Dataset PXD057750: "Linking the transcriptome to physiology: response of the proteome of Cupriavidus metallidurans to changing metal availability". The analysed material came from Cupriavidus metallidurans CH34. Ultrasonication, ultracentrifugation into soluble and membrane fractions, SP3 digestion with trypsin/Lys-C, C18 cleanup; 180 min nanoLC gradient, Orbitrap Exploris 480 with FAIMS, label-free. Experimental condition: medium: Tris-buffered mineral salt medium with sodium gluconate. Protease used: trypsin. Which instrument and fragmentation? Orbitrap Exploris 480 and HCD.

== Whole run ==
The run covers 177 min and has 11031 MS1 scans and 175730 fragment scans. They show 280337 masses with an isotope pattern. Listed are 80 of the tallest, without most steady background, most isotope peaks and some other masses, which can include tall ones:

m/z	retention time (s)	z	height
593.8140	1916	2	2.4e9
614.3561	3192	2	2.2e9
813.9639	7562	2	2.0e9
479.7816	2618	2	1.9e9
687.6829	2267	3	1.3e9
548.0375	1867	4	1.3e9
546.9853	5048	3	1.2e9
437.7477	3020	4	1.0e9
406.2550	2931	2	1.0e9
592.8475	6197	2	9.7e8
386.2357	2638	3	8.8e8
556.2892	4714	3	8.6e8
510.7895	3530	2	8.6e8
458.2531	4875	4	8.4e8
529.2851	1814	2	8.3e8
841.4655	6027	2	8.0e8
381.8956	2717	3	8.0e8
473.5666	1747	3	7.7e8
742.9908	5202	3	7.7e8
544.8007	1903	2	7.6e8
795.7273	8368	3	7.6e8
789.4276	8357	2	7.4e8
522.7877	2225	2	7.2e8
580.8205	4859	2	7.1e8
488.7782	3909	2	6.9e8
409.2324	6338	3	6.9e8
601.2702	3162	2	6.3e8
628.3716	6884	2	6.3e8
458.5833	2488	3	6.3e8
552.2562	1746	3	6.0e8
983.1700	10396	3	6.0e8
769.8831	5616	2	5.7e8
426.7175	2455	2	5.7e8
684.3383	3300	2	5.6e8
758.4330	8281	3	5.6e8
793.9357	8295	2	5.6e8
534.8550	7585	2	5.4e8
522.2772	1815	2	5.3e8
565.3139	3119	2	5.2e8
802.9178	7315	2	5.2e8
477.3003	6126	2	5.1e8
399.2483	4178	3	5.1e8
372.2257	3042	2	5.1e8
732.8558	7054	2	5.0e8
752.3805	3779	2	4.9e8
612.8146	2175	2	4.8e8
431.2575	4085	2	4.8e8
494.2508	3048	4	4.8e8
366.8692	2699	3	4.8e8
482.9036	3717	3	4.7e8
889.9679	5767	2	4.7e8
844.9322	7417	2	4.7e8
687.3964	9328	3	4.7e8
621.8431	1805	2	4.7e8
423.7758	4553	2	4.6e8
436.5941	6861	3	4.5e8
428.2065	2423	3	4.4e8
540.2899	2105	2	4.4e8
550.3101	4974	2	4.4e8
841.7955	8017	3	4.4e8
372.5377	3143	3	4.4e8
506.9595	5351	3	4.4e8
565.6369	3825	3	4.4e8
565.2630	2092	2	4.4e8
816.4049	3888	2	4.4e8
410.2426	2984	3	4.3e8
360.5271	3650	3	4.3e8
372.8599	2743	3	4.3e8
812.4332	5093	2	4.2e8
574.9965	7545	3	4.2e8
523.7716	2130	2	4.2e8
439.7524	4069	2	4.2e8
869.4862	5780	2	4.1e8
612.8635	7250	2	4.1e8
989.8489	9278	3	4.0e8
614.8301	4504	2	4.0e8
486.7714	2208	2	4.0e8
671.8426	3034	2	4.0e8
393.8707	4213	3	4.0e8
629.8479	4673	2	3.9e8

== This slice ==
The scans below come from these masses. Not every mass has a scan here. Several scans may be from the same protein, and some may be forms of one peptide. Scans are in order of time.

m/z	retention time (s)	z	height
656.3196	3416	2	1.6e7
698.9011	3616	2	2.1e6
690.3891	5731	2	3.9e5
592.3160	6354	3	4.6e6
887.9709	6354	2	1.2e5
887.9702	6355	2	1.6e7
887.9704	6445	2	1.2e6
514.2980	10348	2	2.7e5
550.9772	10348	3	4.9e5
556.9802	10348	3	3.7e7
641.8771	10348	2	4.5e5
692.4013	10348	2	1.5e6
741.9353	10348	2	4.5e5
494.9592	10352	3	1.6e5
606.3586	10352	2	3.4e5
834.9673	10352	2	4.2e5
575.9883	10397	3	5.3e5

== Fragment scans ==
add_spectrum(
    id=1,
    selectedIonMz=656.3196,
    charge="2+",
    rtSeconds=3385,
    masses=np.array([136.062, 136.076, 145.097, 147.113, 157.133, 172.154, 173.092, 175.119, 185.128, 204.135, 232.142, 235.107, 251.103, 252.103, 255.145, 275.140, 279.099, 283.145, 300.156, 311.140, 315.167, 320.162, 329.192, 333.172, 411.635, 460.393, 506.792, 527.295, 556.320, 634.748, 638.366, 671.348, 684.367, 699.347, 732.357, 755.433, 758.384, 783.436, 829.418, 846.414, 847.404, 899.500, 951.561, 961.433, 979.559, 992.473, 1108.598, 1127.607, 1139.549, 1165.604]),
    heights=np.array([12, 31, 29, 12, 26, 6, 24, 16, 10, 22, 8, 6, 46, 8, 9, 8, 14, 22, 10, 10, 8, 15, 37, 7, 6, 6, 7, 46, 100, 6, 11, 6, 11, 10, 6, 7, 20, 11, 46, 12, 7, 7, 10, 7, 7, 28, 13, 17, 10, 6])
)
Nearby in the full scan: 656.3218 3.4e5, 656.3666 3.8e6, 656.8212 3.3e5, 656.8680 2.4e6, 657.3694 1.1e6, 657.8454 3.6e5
Matches:
1) TAFYASDPNLGR (prob. 0.99)
From: Arginine biosynthesis bifunctional protein ArgJ (argJ, Q1LIN7)
Identified fragments: 175.12 is y1 +R; 232.14 is y2 +G; 556.32 is y5 +PNL; 671.35 is y6 +D; 758.38 is y7 +S; 829.42 is y8 +A; 992.47 is y9 +Y; 1139.55 is y10 +F; 173.09 is b2 +TA; 320.16 is b3 +F; 145.10 is a2; 235.11 is int. YA; 283.15 is int. FY-CO; 311.14 is int. FY; 136.08 is Y immonium

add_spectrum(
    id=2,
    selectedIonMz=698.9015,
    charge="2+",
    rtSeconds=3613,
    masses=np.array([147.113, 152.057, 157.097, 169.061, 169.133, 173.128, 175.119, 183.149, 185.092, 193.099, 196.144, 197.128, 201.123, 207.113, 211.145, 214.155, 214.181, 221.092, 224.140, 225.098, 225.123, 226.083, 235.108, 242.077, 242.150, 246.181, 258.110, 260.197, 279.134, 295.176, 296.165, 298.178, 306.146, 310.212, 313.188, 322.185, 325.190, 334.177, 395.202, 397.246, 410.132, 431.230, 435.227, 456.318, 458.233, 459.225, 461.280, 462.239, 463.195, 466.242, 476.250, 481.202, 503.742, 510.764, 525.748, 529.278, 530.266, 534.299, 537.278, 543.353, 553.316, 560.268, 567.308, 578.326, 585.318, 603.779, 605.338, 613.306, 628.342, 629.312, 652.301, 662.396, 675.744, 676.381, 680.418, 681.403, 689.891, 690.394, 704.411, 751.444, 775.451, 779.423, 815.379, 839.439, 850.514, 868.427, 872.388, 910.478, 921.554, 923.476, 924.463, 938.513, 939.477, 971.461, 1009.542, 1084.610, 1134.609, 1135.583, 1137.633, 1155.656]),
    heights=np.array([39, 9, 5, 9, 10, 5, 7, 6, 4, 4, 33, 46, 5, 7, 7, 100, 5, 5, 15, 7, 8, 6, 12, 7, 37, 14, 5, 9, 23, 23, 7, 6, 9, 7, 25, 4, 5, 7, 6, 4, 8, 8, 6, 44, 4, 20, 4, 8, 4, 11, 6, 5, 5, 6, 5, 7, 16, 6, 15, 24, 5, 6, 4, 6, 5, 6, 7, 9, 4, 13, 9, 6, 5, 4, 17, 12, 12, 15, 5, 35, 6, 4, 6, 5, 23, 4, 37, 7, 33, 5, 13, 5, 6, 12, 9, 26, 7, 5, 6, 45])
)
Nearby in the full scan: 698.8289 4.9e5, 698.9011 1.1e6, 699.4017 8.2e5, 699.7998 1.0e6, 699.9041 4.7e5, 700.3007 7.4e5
Matches:
1) QIAYAVAHSPLVK (prob. 0.99)
From: Arginine biosynthesis bifunctional protein ArgJ (argJ, Q1LIN7)
Identified fragments: 147.11 is y1 +K; 246.18 is y2 +V; 456.32 is y4 +PL; 543.35 is y5 +S; 751.44 is y7 +AH; 850.51 is y8 +V; 921.55 is y9 +A; 461.28 is y9²⁺; 1084.61 is y10 +Y; 1155.66 is y11 +A; 578.33 is y11²⁺; 242.15 is b2 +QI; 313.19 is b3 +A; 476.25 is b4 +Y; 662.40 is y6-H2O; 534.30 is y10-NH3²⁺; 1137.63 is y11-H2O; 224.14 is b2-H2O; 225.12 is b2-NH3; 295.18 is b3-H2O; 459.23 is b4-NH3; 529.28 is b5-H2O; 530.27 is b5-NH3; 628.34 is b6-H2O; 923.48 is b9-H2O; 924.46 is b9-NH3; 462.24 is b9-H2O²⁺; 510.76 is b10-H2O²⁺; 567.31 is b11-H2O²⁺; 214.16 is a2; 689.89 is precursor-H2O²⁺; 690.39 is precursor-NH3²⁺; 157.10 is int. SP-CO; 183.15 is int. PL-CO; 185.09 is int. SP; 207.11 is int. AY-CO; 211.15 is int. PL; 225.10 is int. HS; 235.11 is int. AY; 298.18 is int. SPL; 306.15 is int. AYA; 310.21 is int. PLV; 334.18 is int. YAV; 395.20 is int. VAHS; 397.25 is int. SPLV

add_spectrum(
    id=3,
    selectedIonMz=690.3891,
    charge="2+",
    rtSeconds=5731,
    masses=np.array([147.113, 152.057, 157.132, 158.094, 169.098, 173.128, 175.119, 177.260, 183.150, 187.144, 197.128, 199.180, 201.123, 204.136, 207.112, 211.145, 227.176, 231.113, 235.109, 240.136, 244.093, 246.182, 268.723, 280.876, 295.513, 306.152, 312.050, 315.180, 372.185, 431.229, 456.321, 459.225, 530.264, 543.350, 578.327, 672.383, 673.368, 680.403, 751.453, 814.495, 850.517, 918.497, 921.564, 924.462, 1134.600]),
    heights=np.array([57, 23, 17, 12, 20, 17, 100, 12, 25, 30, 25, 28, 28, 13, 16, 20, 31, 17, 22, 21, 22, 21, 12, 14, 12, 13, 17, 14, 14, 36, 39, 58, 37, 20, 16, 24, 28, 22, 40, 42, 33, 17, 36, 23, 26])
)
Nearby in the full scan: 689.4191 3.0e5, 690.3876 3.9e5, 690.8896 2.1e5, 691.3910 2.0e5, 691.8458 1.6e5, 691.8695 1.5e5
Compared with scan 2, the neutral mass is about 17.02 Da lighter. Shared peaks include that scan's y1, y2, y4, y5, y7, y8, y9 and y11²⁺. Shifted by that mass: scan 2's b4 to 459.23.
Matches:
1) (pyro)-QIAYAVAHSPLVK (prob. 0.99)
From: Arginine biosynthesis bifunctional protein ArgJ (argJ, Q1LIN7)
Identified fragments: 147.11 is y1 +K; 246.18 is y2 +V; 456.32 is y4 +PL; 543.35 is y5 +S; 680.40 is y6 +H; 751.45 is y7 +A; 850.52 is y8 +V; 921.56 is y9 +A; 578.33 is y11²⁺ +AY; 459.23 is b4; 530.26 is b5 +A; 924.46 is b9; 1134.60 is b11 +PL; 207.11 is b2-H2O; 197.13 is a2; 431.23 is a4

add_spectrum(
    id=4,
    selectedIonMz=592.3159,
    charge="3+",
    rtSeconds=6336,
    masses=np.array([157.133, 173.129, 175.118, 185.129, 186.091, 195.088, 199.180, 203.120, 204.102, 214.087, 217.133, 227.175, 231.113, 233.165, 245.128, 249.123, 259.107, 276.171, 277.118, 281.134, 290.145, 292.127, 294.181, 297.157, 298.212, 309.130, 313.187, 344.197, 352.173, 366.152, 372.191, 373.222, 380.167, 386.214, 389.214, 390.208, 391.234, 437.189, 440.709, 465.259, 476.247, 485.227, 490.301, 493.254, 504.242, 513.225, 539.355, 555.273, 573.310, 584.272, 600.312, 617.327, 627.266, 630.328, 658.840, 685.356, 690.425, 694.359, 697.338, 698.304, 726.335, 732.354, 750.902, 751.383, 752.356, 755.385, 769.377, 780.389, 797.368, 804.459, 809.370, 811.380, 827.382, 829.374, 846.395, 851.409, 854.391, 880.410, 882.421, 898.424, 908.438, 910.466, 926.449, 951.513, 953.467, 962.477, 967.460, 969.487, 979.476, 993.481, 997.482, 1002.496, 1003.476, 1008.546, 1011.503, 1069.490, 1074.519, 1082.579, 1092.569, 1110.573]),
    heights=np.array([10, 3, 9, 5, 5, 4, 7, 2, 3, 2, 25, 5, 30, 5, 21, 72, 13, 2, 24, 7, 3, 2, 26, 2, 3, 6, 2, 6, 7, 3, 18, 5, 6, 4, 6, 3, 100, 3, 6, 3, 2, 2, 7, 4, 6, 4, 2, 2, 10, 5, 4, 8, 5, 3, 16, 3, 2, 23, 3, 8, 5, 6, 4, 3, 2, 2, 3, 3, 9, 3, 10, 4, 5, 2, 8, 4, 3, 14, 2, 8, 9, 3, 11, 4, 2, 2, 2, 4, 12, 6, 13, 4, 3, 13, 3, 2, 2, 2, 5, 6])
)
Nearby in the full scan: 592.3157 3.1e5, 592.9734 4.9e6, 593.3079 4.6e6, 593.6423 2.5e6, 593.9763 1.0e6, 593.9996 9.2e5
Matches:
1) ILAAIGYAGVNDLDVDR (prob. 0.90)
From: Arginine biosynthesis bifunctional protein ArgJ (argJ, Q1LIN7)
Identified fragments: 175.12 is y1 +R; 290.15 is y2 +D; 389.21 is y3 +V; 504.24 is y4 +D; 617.33 is y5 +L; 732.35 is y6 +D; 846.40 is y7 +N; 1002.50 is y9 +GV; 227.18 is b2 +IL; 298.21 is b3 +A; 539.36 is b6 +AIG; 372.19 is y3-NH3; 829.37 is y7-NH3; 199.18 is a2
Likely also present: EFLAGGGHGFNVTVPFK (3+, m/z 592.97): 277.12 is b2; 294.18 is y2; 391.23 is y3; 490.30 is y4; 804.46 is y7; 1008.55 is y9

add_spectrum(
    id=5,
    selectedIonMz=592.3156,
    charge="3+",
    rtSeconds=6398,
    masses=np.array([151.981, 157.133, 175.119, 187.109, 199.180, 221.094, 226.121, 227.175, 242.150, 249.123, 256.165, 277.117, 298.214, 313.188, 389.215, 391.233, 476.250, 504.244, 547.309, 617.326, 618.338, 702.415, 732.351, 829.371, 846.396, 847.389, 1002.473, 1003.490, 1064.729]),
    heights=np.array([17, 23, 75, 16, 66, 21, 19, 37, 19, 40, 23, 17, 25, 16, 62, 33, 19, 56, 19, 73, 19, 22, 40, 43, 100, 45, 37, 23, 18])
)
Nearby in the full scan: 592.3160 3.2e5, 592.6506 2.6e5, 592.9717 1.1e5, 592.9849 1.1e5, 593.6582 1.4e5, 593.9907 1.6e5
The same precursor as scan 4. The peaks in common include that scan's b2, b3, y1, y3, y4, y5, y6 and y7.
Matches:
1) ILAAIGYAGVNDLDVDR (prob. 0.99)
From: Arginine biosynthesis bifunctional protein ArgJ (argJ, Q1LIN7)
Identified fragments: 175.12 is y1 +R; 389.22 is y3 +VD; 504.24 is y4 +D; 617.33 is y5 +L; 732.35 is y6 +D; 846.40 is y7 +N; 1002.47 is y9 +GV; 227.18 is b2 +IL; 298.21 is b3 +A; 702.42 is b7; 829.37 is y7-NH3; 199.18 is a2; 221.09 is int. GY; 242.15 is int. AIG; 256.17 is int. LAA; 313.19 is int. AAIG

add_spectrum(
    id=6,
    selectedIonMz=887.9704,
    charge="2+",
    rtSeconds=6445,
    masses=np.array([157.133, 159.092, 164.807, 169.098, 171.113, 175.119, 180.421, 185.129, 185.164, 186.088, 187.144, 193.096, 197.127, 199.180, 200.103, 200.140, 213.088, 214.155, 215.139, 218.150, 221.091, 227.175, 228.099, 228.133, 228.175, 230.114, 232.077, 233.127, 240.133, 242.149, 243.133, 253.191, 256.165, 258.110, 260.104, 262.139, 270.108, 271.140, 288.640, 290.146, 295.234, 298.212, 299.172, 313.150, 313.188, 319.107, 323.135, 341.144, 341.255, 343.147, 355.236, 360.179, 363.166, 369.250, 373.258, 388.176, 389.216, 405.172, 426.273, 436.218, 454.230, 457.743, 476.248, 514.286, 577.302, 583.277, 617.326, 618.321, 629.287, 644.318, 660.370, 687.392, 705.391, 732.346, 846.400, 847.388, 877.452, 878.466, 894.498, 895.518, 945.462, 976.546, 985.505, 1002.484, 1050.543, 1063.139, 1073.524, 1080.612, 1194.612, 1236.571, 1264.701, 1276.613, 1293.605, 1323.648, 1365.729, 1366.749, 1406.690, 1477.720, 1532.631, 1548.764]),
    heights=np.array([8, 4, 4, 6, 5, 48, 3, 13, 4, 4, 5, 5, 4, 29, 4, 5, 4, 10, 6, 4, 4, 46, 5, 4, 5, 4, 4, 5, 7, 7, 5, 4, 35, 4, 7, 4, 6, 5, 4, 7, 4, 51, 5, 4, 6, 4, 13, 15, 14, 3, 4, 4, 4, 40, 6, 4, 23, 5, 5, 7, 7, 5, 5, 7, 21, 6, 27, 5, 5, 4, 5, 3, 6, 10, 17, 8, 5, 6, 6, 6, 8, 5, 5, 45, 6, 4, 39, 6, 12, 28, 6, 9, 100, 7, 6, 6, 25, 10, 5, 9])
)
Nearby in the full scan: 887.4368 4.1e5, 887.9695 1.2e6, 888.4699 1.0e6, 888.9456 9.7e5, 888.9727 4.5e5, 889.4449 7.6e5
Same neutral mass as scan 4, in a different charge state, but 2 min later. The peaks in common include scan 4's b3, y1, y2, y3, y5, y6, y7 and y9.
Matches:
1) ILAAIGYAGVNDLDVDR (prob. 0.99)
From: Arginine biosynthesis bifunctional protein ArgJ (argJ, Q1LIN7)
Identified fragments: 175.12 is y1 +R; 290.15 is y2 +D; 389.22 is y3 +V; 617.33 is y5 +LD; 732.35 is y6 +D; 846.40 is y7 +N; 945.46 is y8 +V; 1002.48 is y9 +G; 1073.52 is y10 +A; 1236.57 is y11 +Y; 1293.61 is y12 +G; 1406.69 is y13 +I; 1477.72 is y14 +A; 1548.76 is y15 +A; 227.18 is b2 +IL; 298.21 is b3 +A; 369.25 is b4 +A; 199.18 is a2; 341.26 is a4; 157.13 is int. LA-CO; 171.11 is int. IG; 185.13 is int. LA; 193.10 is int. GY-CO; 221.09 is int. GY; 228.13 is int. AGV; 242.15 is int. AIG; 256.17 is int. LAA; 271.14 is int. GVN; 313.19 is int. AAIG

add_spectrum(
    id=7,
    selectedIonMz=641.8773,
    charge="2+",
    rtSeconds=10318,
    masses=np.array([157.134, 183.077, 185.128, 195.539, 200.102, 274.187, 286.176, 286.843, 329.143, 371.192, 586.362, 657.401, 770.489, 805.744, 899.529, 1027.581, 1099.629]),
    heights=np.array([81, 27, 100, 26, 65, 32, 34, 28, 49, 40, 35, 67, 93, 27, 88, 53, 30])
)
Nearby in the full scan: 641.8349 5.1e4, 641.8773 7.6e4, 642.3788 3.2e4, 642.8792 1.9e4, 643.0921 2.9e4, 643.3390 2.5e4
Matches:
1) ALAQELAQAIVR (prob. 0.99)
From: Arginine biosynthesis bifunctional protein ArgJ (argJ, Q1LIN7)
Identified fragments: 274.19 is y2 +VR; 586.36 is y5 +QAI; 657.40 is y6 +A; 770.49 is y7 +L; 899.53 is y8 +E; 1027.58 is y9 +Q; 185.13 is b2 +AL; 157.13 is a2; 200.10 is int. AQ; 329.14 is int. AQE; 371.19 is int. QEL

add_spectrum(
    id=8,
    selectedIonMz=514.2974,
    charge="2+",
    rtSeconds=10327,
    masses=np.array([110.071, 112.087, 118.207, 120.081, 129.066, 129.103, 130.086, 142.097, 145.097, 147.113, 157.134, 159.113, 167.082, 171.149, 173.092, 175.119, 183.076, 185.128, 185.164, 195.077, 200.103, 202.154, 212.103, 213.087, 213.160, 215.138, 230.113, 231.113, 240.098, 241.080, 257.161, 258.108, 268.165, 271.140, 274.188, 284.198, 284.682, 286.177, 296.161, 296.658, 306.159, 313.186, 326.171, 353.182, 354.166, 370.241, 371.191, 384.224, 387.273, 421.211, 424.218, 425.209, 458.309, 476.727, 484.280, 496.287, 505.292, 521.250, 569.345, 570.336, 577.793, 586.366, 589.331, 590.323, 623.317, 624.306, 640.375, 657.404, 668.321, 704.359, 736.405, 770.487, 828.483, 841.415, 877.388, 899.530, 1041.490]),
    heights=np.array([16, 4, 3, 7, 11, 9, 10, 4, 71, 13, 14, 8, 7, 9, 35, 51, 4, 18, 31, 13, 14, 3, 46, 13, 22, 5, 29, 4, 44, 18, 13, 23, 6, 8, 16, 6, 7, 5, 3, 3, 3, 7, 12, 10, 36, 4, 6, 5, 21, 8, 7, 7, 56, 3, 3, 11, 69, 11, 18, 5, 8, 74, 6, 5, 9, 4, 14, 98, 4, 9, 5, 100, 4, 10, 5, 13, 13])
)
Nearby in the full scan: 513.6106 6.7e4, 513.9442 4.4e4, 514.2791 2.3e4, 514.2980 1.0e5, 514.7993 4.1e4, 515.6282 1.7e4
Against scan 7, the neutral mass is about 255.16 Da lighter. The two peak together, so the shorter may have broken off the longer in the ion source. The peaks in common include scan 7's y2, y5, y6, y7 and y8.
Matches:
1) QELAQAIVR (prob. 0.99)
From: Arginine biosynthesis bifunctional protein ArgJ (argJ, Q1LIN7)
Identified fragments: 175.12 is y1 +R; 274.19 is y2 +V; 387.27 is y3 +I; 458.31 is y4 +A; 586.37 is y5 +Q; 657.40 is y6 +A; 770.49 is y7 +L; 899.53 is y8 +E; 258.11 is b2 +QE; 371.19 is b3 +L; 257.16 is y2-NH3; 370.24 is y3-NH3; 569.35 is y5-NH3; 640.38 is y6-NH3; 240.10 is b2-H2O; 241.08 is b2-NH3; 353.18 is b3-H2O; 354.17 is b3-NH3; 424.22 is b4-H2O; 623.32 is b6-H2O; 736.41 is b7-H2O; 230.11 is a2; 505.29 is precursor-H2O²⁺; 157.13 is int. LA-CO; 185.13 is int. LA; 185.16 is int. IV-CO; 200.10 is int. AQ; 213.16 is int. IV; 271.14 is int. AQA; 284.20 is int. AIV; 313.19 is int. LAQ; 384.22 is int. LAQA; 112.09 is R-NH3 immonium

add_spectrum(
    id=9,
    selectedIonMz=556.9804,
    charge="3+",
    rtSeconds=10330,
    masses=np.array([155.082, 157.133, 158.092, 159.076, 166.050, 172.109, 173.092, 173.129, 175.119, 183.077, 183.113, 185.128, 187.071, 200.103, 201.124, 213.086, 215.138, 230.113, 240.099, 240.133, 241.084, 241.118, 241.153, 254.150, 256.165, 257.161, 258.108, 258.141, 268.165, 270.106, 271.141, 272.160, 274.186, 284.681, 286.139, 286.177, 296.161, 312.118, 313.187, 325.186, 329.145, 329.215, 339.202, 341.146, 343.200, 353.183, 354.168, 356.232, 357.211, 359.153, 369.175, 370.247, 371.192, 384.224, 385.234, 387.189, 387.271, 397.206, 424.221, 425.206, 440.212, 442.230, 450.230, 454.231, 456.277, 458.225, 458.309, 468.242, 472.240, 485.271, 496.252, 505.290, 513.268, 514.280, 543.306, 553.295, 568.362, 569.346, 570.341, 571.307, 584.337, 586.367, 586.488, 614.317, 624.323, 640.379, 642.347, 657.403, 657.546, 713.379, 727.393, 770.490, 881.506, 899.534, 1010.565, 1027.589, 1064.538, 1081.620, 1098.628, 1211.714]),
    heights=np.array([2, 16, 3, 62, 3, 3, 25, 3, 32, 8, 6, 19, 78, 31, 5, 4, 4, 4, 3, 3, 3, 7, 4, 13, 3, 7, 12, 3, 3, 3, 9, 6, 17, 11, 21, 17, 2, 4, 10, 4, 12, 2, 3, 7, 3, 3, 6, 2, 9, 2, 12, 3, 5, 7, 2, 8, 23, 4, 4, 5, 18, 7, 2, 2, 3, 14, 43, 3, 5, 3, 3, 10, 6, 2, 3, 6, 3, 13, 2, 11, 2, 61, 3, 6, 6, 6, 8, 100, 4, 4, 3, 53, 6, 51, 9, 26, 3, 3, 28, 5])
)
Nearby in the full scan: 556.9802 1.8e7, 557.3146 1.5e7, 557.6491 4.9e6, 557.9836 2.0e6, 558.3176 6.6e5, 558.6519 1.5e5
Relative to scan 7, the neutral mass is about 386.18 Da heavier. The two peak together, so the shorter may have broken off the longer in the ion source. Recurring here: that scan's y2, y5, y6, y7, y8 and y9. Shifted by that mass: scan 7's b2 to 571.31 (b6 here).
Matches:
1) DAVTALAQELAQAIVR (prob. 0.99)
From: Arginine biosynthesis bifunctional protein ArgJ (argJ, Q1LIN7)
Identified fragments: 175.12 is y1 +R; 274.19 is y2 +V; 387.27 is y3 +I; 458.31 is y4 +A; 586.37 is y5 +Q; 657.40 is y6 +A; 770.49 is y7 +L; 899.53 is y8 +E; 1027.59 is y9 +Q; 1098.63 is y10 +A; 1211.71 is y11 +L; 187.07 is b2 +DA; 286.14 is b3 +V; 387.19 is b4 +T; 458.23 is b5 +A; 571.31 is b6 +L; 642.35 is b7 +A; 158.09 is y1-NH3; 257.16 is y2-NH3; 370.25 is y3-NH3; 569.35 is y5-NH3; 640.38 is y6-NH3; 1010.57 is y9-NH3; 505.29 is y9-H2O²⁺; 369.18 is b4-H2O; 440.21 is b5-H2O; 553.30 is b6-H2O; 159.08 is a2; 258.14 is a3; 155.08 is int. TA-H2O; 157.13 is int. AL-CO; 172.11 is int. AQ-CO; 173.09 is int. TA; 173.13 is int. VT-CO; 183.11 is int. VT-H2O; 185.13 is int. AL; 200.10 is int. AQ; 201.12 is int. VT; 230.11 is int. QE-CO; 240.10 is int. QE-H2O; 254.15 is int. AVT-H2O; 256.17 is int. ALA; 258.11 is int. QE; 268.17 is int. TAL-H2O; 271.14 is int. AQA; 272.16 is int. AVT; 286.18 is int. TAL; 313.19 is int. LAQ; 329.15 is int. AQE; 343.20 is int. AVTA; 353.18 is int. QEL-H2O; 357.21 is int. TALA; 371.19 is int. QEL; 384.22 is int. ALAQ; 442.23 is int. LAQE

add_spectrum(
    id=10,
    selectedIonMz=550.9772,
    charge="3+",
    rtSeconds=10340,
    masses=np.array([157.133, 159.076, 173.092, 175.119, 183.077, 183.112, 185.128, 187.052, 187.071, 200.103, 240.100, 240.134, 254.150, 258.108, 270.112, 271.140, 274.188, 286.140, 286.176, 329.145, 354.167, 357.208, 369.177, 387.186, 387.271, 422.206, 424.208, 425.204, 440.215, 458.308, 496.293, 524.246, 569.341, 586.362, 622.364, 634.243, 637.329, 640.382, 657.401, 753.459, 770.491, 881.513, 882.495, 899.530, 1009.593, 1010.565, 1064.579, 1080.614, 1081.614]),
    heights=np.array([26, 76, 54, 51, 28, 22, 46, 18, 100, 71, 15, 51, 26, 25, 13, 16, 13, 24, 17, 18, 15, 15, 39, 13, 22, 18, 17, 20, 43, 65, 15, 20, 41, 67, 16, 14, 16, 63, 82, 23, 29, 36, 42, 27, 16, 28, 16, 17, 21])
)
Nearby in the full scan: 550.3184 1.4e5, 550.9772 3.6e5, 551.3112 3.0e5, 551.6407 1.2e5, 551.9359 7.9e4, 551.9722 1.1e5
Compared with scan 9, the neutral mass is about 18.01 Da lighter. Recurring here: scan 9's y1, y2, y3, y4, y5, y6, y7 and y8. Moved by the same mass: scan 9's b4 to 369.18, b5 to 440.22.
Matches:
1) DAVT(-h2o)ALAQELAQAIVR (prob. 0.70)
2) DAVTALAQE(-h2o)LAQAIVR (prob. 0.05)
Positional isomers that this scan does not fully resolve.
From: Arginine biosynthesis bifunctional protein ArgJ (argJ, Q1LIN7), if the peptide is right
Identified fragments (best match): 175.12 is y1 +R; 274.19 is y2 +V; 387.27 is y3 +I; 458.31 is y4 +A; 586.36 is y5 +Q; 657.40 is y6 +A; 770.49 is y7 +L; 899.53 is y8 +E; 187.07 is b2 +DA; 286.14 is b3 +V; 369.18 is b4 +T(-h2o); 440.22 is b5 +A; 569.34 is y5-NH3; 640.38 is y6-NH3; 753.46 is y7-NH3; 881.51 is y8-H2O; 882.50 is y8-NH3; 1010.57 is y9-NH3; 1080.61 is y10-H2O; 422.21 is b5-H2O; 159.08 is a2; 157.13 is int. AL-CO; 183.11 is int. VT(-h2o); 185.13 is int. AL; 200.10 is int. AQ; 254.15 is int. AVT(-h2o); 258.11 is int. QE; 271.14 is int. AQA; 329.15 is int. AQE; 1081.61 is y10-H2O+i

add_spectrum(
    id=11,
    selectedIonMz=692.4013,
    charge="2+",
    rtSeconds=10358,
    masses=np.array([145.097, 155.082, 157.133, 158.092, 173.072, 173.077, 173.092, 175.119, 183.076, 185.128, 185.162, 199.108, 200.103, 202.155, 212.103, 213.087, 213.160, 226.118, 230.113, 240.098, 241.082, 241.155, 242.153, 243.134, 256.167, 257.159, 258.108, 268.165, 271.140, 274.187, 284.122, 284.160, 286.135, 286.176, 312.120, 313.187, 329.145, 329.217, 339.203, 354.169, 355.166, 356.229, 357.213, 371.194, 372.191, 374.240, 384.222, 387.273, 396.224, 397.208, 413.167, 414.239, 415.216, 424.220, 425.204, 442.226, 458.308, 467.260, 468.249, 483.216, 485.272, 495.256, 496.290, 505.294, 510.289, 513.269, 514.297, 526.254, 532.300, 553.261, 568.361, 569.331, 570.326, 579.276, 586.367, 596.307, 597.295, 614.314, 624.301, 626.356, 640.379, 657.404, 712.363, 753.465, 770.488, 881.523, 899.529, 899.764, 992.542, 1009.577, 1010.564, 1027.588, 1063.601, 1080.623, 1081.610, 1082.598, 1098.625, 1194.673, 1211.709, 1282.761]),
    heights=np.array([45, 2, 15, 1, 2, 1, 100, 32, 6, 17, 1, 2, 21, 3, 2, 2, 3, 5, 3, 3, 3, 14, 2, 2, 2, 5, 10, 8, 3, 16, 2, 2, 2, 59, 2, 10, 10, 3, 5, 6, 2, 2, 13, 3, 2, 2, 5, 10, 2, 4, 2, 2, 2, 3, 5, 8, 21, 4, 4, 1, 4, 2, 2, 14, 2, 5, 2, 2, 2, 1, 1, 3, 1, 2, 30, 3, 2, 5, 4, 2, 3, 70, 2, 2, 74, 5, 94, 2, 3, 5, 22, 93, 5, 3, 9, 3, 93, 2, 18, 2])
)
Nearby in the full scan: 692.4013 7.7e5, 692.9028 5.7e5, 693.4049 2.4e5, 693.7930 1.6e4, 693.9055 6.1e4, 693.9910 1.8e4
Compared with scan 7, this peptide measures about 101.05 Da heavier. The two peak together, so the shorter may have broken off the longer in the ion source. The peaks in common include that scan's y2, y5, y6, y7, y8 and y9. Shifted by that mass: that scan's b2 to 286.18 (b3 here).
Matches:
1) TALAQELAQAIVR (prob. 0.99)
From: Arginine biosynthesis bifunctional protein ArgJ (argJ, Q1LIN7)
Identified fragments: 175.12 is y1 +R; 274.19 is y2 +V; 387.27 is y3 +I; 458.31 is y4 +A; 586.37 is y5 +Q; 657.40 is y6 +A; 770.49 is y7 +L; 899.53 is y8 +E; 1027.59 is y9 +Q; 514.30 is y9²⁺; 1098.63 is y10 +A; 1211.71 is y11 +L; 173.09 is b2 +TA; 286.18 is b3 +L; 357.21 is b4 +A; 485.27 is b5 +Q; 614.31 is b6 +E; 158.09 is y1-NH3; 257.16 is y2-NH3; 640.38 is y6-NH3; 753.47 is y7-NH3; 881.52 is y8-H2O; 1009.58 is y9-H2O; 1010.56 is y9-NH3; 505.29 is y9-H2O²⁺; 1080.62 is y10-H2O; 1194.67 is y11-NH3; 155.08 is b2-H2O; 268.17 is b3-H2O; 339.20 is b4-H2O; 467.26 is b5-H2O; 468.25 is b5-NH3; 596.31 is b6-H2O; 145.10 is a2; 329.22 is a4; 157.13 is int. AL-CO; 185.13 is int. AL; 200.10 is int. AQ; 213.16 is int. IV; 230.11 is int. QE-CO; 240.10 is int. QE-H2O; 243.13 is int. EL; 256.17 is int. ALA; 258.11 is int. QE; 271.14 is int. AQA; 313.19 is int. LAQ; 329.15 is int. AQE; 371.19 is int. QEL; 384.22 is int. ALAQ; 442.23 is int. LAQE

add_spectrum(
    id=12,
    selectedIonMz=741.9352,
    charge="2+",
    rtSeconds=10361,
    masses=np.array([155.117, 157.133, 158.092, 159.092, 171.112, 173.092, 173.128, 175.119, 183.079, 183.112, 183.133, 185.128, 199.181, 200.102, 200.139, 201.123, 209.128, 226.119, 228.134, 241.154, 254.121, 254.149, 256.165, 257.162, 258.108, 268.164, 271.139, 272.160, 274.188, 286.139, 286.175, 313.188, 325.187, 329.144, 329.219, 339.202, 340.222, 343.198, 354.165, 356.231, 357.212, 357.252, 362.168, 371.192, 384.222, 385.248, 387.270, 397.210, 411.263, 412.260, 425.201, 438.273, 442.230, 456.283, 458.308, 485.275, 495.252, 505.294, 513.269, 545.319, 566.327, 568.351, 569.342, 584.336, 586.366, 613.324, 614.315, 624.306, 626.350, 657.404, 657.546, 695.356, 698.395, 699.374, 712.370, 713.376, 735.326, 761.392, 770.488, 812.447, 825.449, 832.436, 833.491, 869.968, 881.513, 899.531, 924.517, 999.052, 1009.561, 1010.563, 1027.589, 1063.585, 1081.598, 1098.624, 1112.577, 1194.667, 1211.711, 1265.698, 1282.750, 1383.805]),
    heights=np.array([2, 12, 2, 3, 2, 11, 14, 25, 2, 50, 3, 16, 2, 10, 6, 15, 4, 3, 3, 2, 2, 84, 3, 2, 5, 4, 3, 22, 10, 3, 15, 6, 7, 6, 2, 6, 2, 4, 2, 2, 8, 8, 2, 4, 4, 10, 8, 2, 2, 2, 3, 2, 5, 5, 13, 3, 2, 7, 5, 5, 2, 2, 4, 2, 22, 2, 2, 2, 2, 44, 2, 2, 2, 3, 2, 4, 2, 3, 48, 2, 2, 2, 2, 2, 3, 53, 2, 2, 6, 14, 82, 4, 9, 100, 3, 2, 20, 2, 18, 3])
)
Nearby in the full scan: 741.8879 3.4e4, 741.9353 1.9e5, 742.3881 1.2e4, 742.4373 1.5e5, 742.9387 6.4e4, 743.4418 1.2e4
Relative to scan 11, the neutral mass is about 99.07 Da heavier. The two peak together, so the shorter may have broken off the longer in the ion source. The peaks in common include scan 11's y4, y5, y6, y7, y8, y9, y10 and y11. Shifted by that mass: that scan's b2 to 272.16 (b3 here), b3 to 385.25 (b4 here), b4 to 456.28 (b5 here), b5 to 584.34 (b6 here), b6 to 713.38 (b7 here).
Matches:
1) VTALAQELAQAIVR (prob. 0.99)
From: Arginine biosynthesis bifunctional protein ArgJ (argJ, Q1LIN7)
Identified fragments: 175.12 is y1 +R; 274.19 is y2 +V; 387.27 is y3 +I; 458.31 is y4 +A; 586.37 is y5 +Q; 657.40 is y6 +A; 770.49 is y7 +L; 899.53 is y8 +E; 1027.59 is y9 +Q; 1098.62 is y10 +A; 1211.71 is y11 +L; 1282.75 is y12 +A; 1383.81 is y13 +T; 201.12 is b2 +VT; 272.16 is b3 +A; 385.25 is b4 +L; 456.28 is b5 +A; 584.34 is b6 +Q; 713.38 is b7 +E; 158.09 is y1-NH3; 257.16 is y2-NH3; 569.34 is y5-NH3; 881.51 is y8-H2O; 1010.56 is y9-NH3; 505.29 is y9-H2O²⁺; 1081.60 is y10-NH3; 183.11 is b2-H2O; 254.15 is b3-H2O; 438.27 is b5-H2O; 566.33 is b6-H2O; 173.13 is a2; 357.25 is a4; 157.13 is int. AL-CO; 173.09 is int. TA; 185.13 is int. AL; 200.10 is int. AQ; 256.17 is int. ALA; 258.11 is int. QE; 268.16 is int. TAL-H2O; 271.14 is int. AQA; 286.18 is int. TAL; 313.19 is int. LAQ; 329.14 is int. AQE; 357.21 is int. TALA; 371.19 is int. QEL; 384.22 is int. ALAQ; 442.23 is int. LAQE

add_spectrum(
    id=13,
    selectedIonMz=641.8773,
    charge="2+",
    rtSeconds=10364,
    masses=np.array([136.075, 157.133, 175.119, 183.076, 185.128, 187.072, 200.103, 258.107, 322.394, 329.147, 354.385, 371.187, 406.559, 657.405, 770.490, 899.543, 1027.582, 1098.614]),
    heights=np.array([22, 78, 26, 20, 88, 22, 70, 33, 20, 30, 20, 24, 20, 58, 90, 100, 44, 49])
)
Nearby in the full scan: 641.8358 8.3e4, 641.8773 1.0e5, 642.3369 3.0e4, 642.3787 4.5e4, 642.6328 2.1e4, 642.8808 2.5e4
The same precursor as scan 7. Recurring here: that scan's b2, y6, y7, y8 and y9.
Matches:
1) ALAQELAQAIVR (prob. 0.99)
From: Arginine biosynthesis bifunctional protein ArgJ (argJ, Q1LIN7)
Identified fragments: 175.12 is y1 +R; 657.41 is y6; 770.49 is y7 +L; 899.54 is y8 +E; 1027.58 is y9 +Q; 1098.61 is y10 +A; 185.13 is b2 +AL; 157.13 is a2; 200.10 is int. AQ; 258.11 is int. QE; 329.15 is int. AQE

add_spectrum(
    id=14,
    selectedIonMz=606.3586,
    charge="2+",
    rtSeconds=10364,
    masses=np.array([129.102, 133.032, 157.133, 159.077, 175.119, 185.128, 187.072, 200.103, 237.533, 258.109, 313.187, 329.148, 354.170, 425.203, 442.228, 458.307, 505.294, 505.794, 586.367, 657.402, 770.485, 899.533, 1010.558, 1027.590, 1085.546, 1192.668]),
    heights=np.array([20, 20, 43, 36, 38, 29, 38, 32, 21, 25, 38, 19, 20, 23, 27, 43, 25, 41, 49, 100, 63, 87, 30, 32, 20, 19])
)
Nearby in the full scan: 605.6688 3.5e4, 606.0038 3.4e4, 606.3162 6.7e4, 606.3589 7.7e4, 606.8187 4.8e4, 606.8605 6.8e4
Against scan 7, this peptide measures about 71.04 Da lighter. Shared peaks include scan 7's y5, y6, y7, y8 and y9.
Matches:
1) LAQELAQAIVR (prob. 0.99)
From: Arginine biosynthesis bifunctional protein ArgJ (argJ, Q1LIN7)
Identified fragments: 175.12 is y1 +R; 458.31 is y4 +AIV; 586.37 is y5 +Q; 657.40 is y6 +A; 770.49 is y7 +L; 899.53 is y8 +E; 1027.59 is y9 +Q; 185.13 is b2 +LA; 313.19 is b3 +Q; 442.23 is b4 +E; 1010.56 is y9-NH3; 505.29 is y9-H2O²⁺; 425.20 is b4-NH3; 157.13 is a2; 200.10 is int. AQ; 258.11 is int. QE

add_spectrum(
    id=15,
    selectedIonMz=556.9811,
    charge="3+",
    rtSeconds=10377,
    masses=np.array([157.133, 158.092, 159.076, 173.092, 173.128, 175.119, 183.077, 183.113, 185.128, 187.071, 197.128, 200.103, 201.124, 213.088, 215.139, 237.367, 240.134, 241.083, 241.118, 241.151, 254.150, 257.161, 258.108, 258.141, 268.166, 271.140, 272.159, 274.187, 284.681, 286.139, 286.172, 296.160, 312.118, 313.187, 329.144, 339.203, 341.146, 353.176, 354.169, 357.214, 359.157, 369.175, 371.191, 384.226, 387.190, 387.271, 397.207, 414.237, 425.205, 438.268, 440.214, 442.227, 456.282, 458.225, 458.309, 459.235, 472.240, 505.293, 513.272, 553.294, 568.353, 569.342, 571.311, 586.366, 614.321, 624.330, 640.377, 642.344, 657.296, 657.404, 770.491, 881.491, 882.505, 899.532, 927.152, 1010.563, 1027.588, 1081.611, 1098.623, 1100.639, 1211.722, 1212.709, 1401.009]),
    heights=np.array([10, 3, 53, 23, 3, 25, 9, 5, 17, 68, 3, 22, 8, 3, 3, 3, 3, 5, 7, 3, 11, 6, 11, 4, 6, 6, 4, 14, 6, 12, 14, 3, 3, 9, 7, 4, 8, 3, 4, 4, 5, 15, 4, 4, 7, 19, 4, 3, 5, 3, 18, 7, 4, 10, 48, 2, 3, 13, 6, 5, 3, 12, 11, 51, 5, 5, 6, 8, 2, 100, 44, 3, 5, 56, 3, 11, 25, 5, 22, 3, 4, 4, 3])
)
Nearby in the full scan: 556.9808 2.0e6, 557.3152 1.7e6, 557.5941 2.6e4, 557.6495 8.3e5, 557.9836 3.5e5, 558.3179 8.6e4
The same precursor as scan 9. The peaks in common include scan 9's y4, y5, y6, y7, y8, y9, y10 and y11.
Matches:
1) DAVTALAQELAQAIVR (prob. 0.99)
From: Arginine biosynthesis bifunctional protein ArgJ (argJ, Q1LIN7)
Identified fragments: 175.12 is y1 +R; 274.19 is y2 +V; 387.27 is y3 +I; 458.31 is y4 +A; 586.37 is y5 +Q; 657.40 is y6 +A; 770.49 is y7 +L; 899.53 is y8 +E; 1027.59 is y9 +Q; 1098.62 is y10 +A; 1211.72 is y11 +L; 187.07 is b2 +DA; 286.14 is b3 +V; 387.19 is b4 +T; 458.23 is b5 +A; 571.31 is b6 +L; 642.34 is b7 +A; 158.09 is y1-NH3; 257.16 is y2-NH3; 569.34 is y5-NH3; 640.38 is y6-NH3; 882.51 is y8-NH3; 1010.56 is y9-NH3; 505.29 is y9-H2O²⁺; 369.18 is b4-H2O; 440.21 is b5-H2O; 553.29 is b6-H2O; 624.33 is b7-H2O; 159.08 is a2; 258.14 is a3; 157.13 is int. AL-CO; 173.09 is int. TA; 173.13 is int. VT-CO; 183.11 is int. VT-H2O; 185.13 is int. AL; 200.10 is int. AQ; 201.12 is int. VT; 254.15 is int. AVT-H2O; 258.11 is int. QE; 271.14 is int. AQA; 272.16 is int. AVT; 313.19 is int. LAQ; 329.14 is int. AQE; 357.21 is int. TALA; 371.19 is int. QEL; 384.23 is int. ALAQ; 442.23 is int. LAQE

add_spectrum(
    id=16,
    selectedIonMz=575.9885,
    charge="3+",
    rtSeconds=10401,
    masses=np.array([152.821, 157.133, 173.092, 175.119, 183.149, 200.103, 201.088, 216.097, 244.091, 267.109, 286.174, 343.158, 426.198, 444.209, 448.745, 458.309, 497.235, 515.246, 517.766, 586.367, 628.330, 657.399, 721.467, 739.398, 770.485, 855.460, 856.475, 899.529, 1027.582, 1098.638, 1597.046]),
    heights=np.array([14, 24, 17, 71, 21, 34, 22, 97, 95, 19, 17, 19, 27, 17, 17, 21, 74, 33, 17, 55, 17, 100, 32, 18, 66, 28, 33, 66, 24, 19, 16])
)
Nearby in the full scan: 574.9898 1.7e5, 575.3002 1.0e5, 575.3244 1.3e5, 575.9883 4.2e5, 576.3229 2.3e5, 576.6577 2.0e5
Against scan 15, the neutral mass is about 57.02 Da heavier. The peaks in common include that scan's y1, y4, y5, y6, y7, y8, y9 and y10. Shifted by that mass: that scan's b2 to 244.09, b3 to 343.16, b4 to 444.21, b5 to 515.25, b6 to 628.33.
Matches:
1) (cam)-DAVTALAQELAQAIVR (prob. 0.65)
2) D(cam)AVTALAQELAQAIVR (prob. 0.10)
Positional isomers that this scan does not fully resolve.
From: Arginine biosynthesis bifunctional protein ArgJ (argJ, Q1LIN7), if the peptide is right
Identified fragments (best match): 175.12 is y1 +R; 458.31 is y4 +AIV; 586.37 is y5 +Q; 657.40 is y6 +A; 770.49 is y7 +L; 899.53 is y8 +E; 1027.58 is y9 +Q; 1098.64 is y10 +A; 244.09 is b2 +(cam)-DA; 343.16 is b3 +V; 444.21 is b4 +T; 515.25 is b5 +A; 628.33 is b6 +L; 426.20 is b4-H2O; 497.24 is b5-H2O; 216.10 is a2; 173.09 is int. TA; 200.10 is int. AQ; 286.17 is int. TAL

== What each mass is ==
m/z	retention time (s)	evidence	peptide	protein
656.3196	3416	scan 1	TAFYASDPNLGR	argJ
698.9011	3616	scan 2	QIAYAVAHSPLVK	argJ
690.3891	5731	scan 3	(pyro)-QIAYAVAHSPLVK	argJ
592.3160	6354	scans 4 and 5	ILAAIGYAGVNDLDVDR	argJ
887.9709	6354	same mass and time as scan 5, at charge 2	ILAAIGYAGVNDLDVDR	argJ
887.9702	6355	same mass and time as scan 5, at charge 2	ILAAIGYAGVNDLDVDR	argJ
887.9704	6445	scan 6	ILAAIGYAGVNDLDVDR	argJ
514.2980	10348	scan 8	QELAQAIVR	argJ
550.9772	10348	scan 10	DAVT(-h2o)ALAQELAQAIVR (uncertain)	argJ, if the peptide is right
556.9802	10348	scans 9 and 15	DAVTALAQELAQAIVR	argJ
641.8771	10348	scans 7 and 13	ALAQELAQAIVR	argJ
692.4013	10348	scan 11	TALAQELAQAIVR	argJ
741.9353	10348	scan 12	VTALAQELAQAIVR	argJ
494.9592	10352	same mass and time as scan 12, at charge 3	VTALAQELAQAIVR	argJ
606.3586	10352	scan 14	LAQELAQAIVR	argJ
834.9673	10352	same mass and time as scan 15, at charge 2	DAVTALAQELAQAIVR	argJ
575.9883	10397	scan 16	(cam)-DAVTALAQELAQAIVR (uncertain)	argJ, if the peptide is right

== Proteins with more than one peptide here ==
- Scans 1, 2, 3, 4, 5, 6, 7, 8, 9, 11, 12, 13, 14 and 15: 9 peptides of Arginine biosynthesis bifunctional protein ArgJ (argJ, Q1LIN7). These scans cover residues 261-276 and 300-341 of its 408 residues. Scans 10 and 16 may belong here too.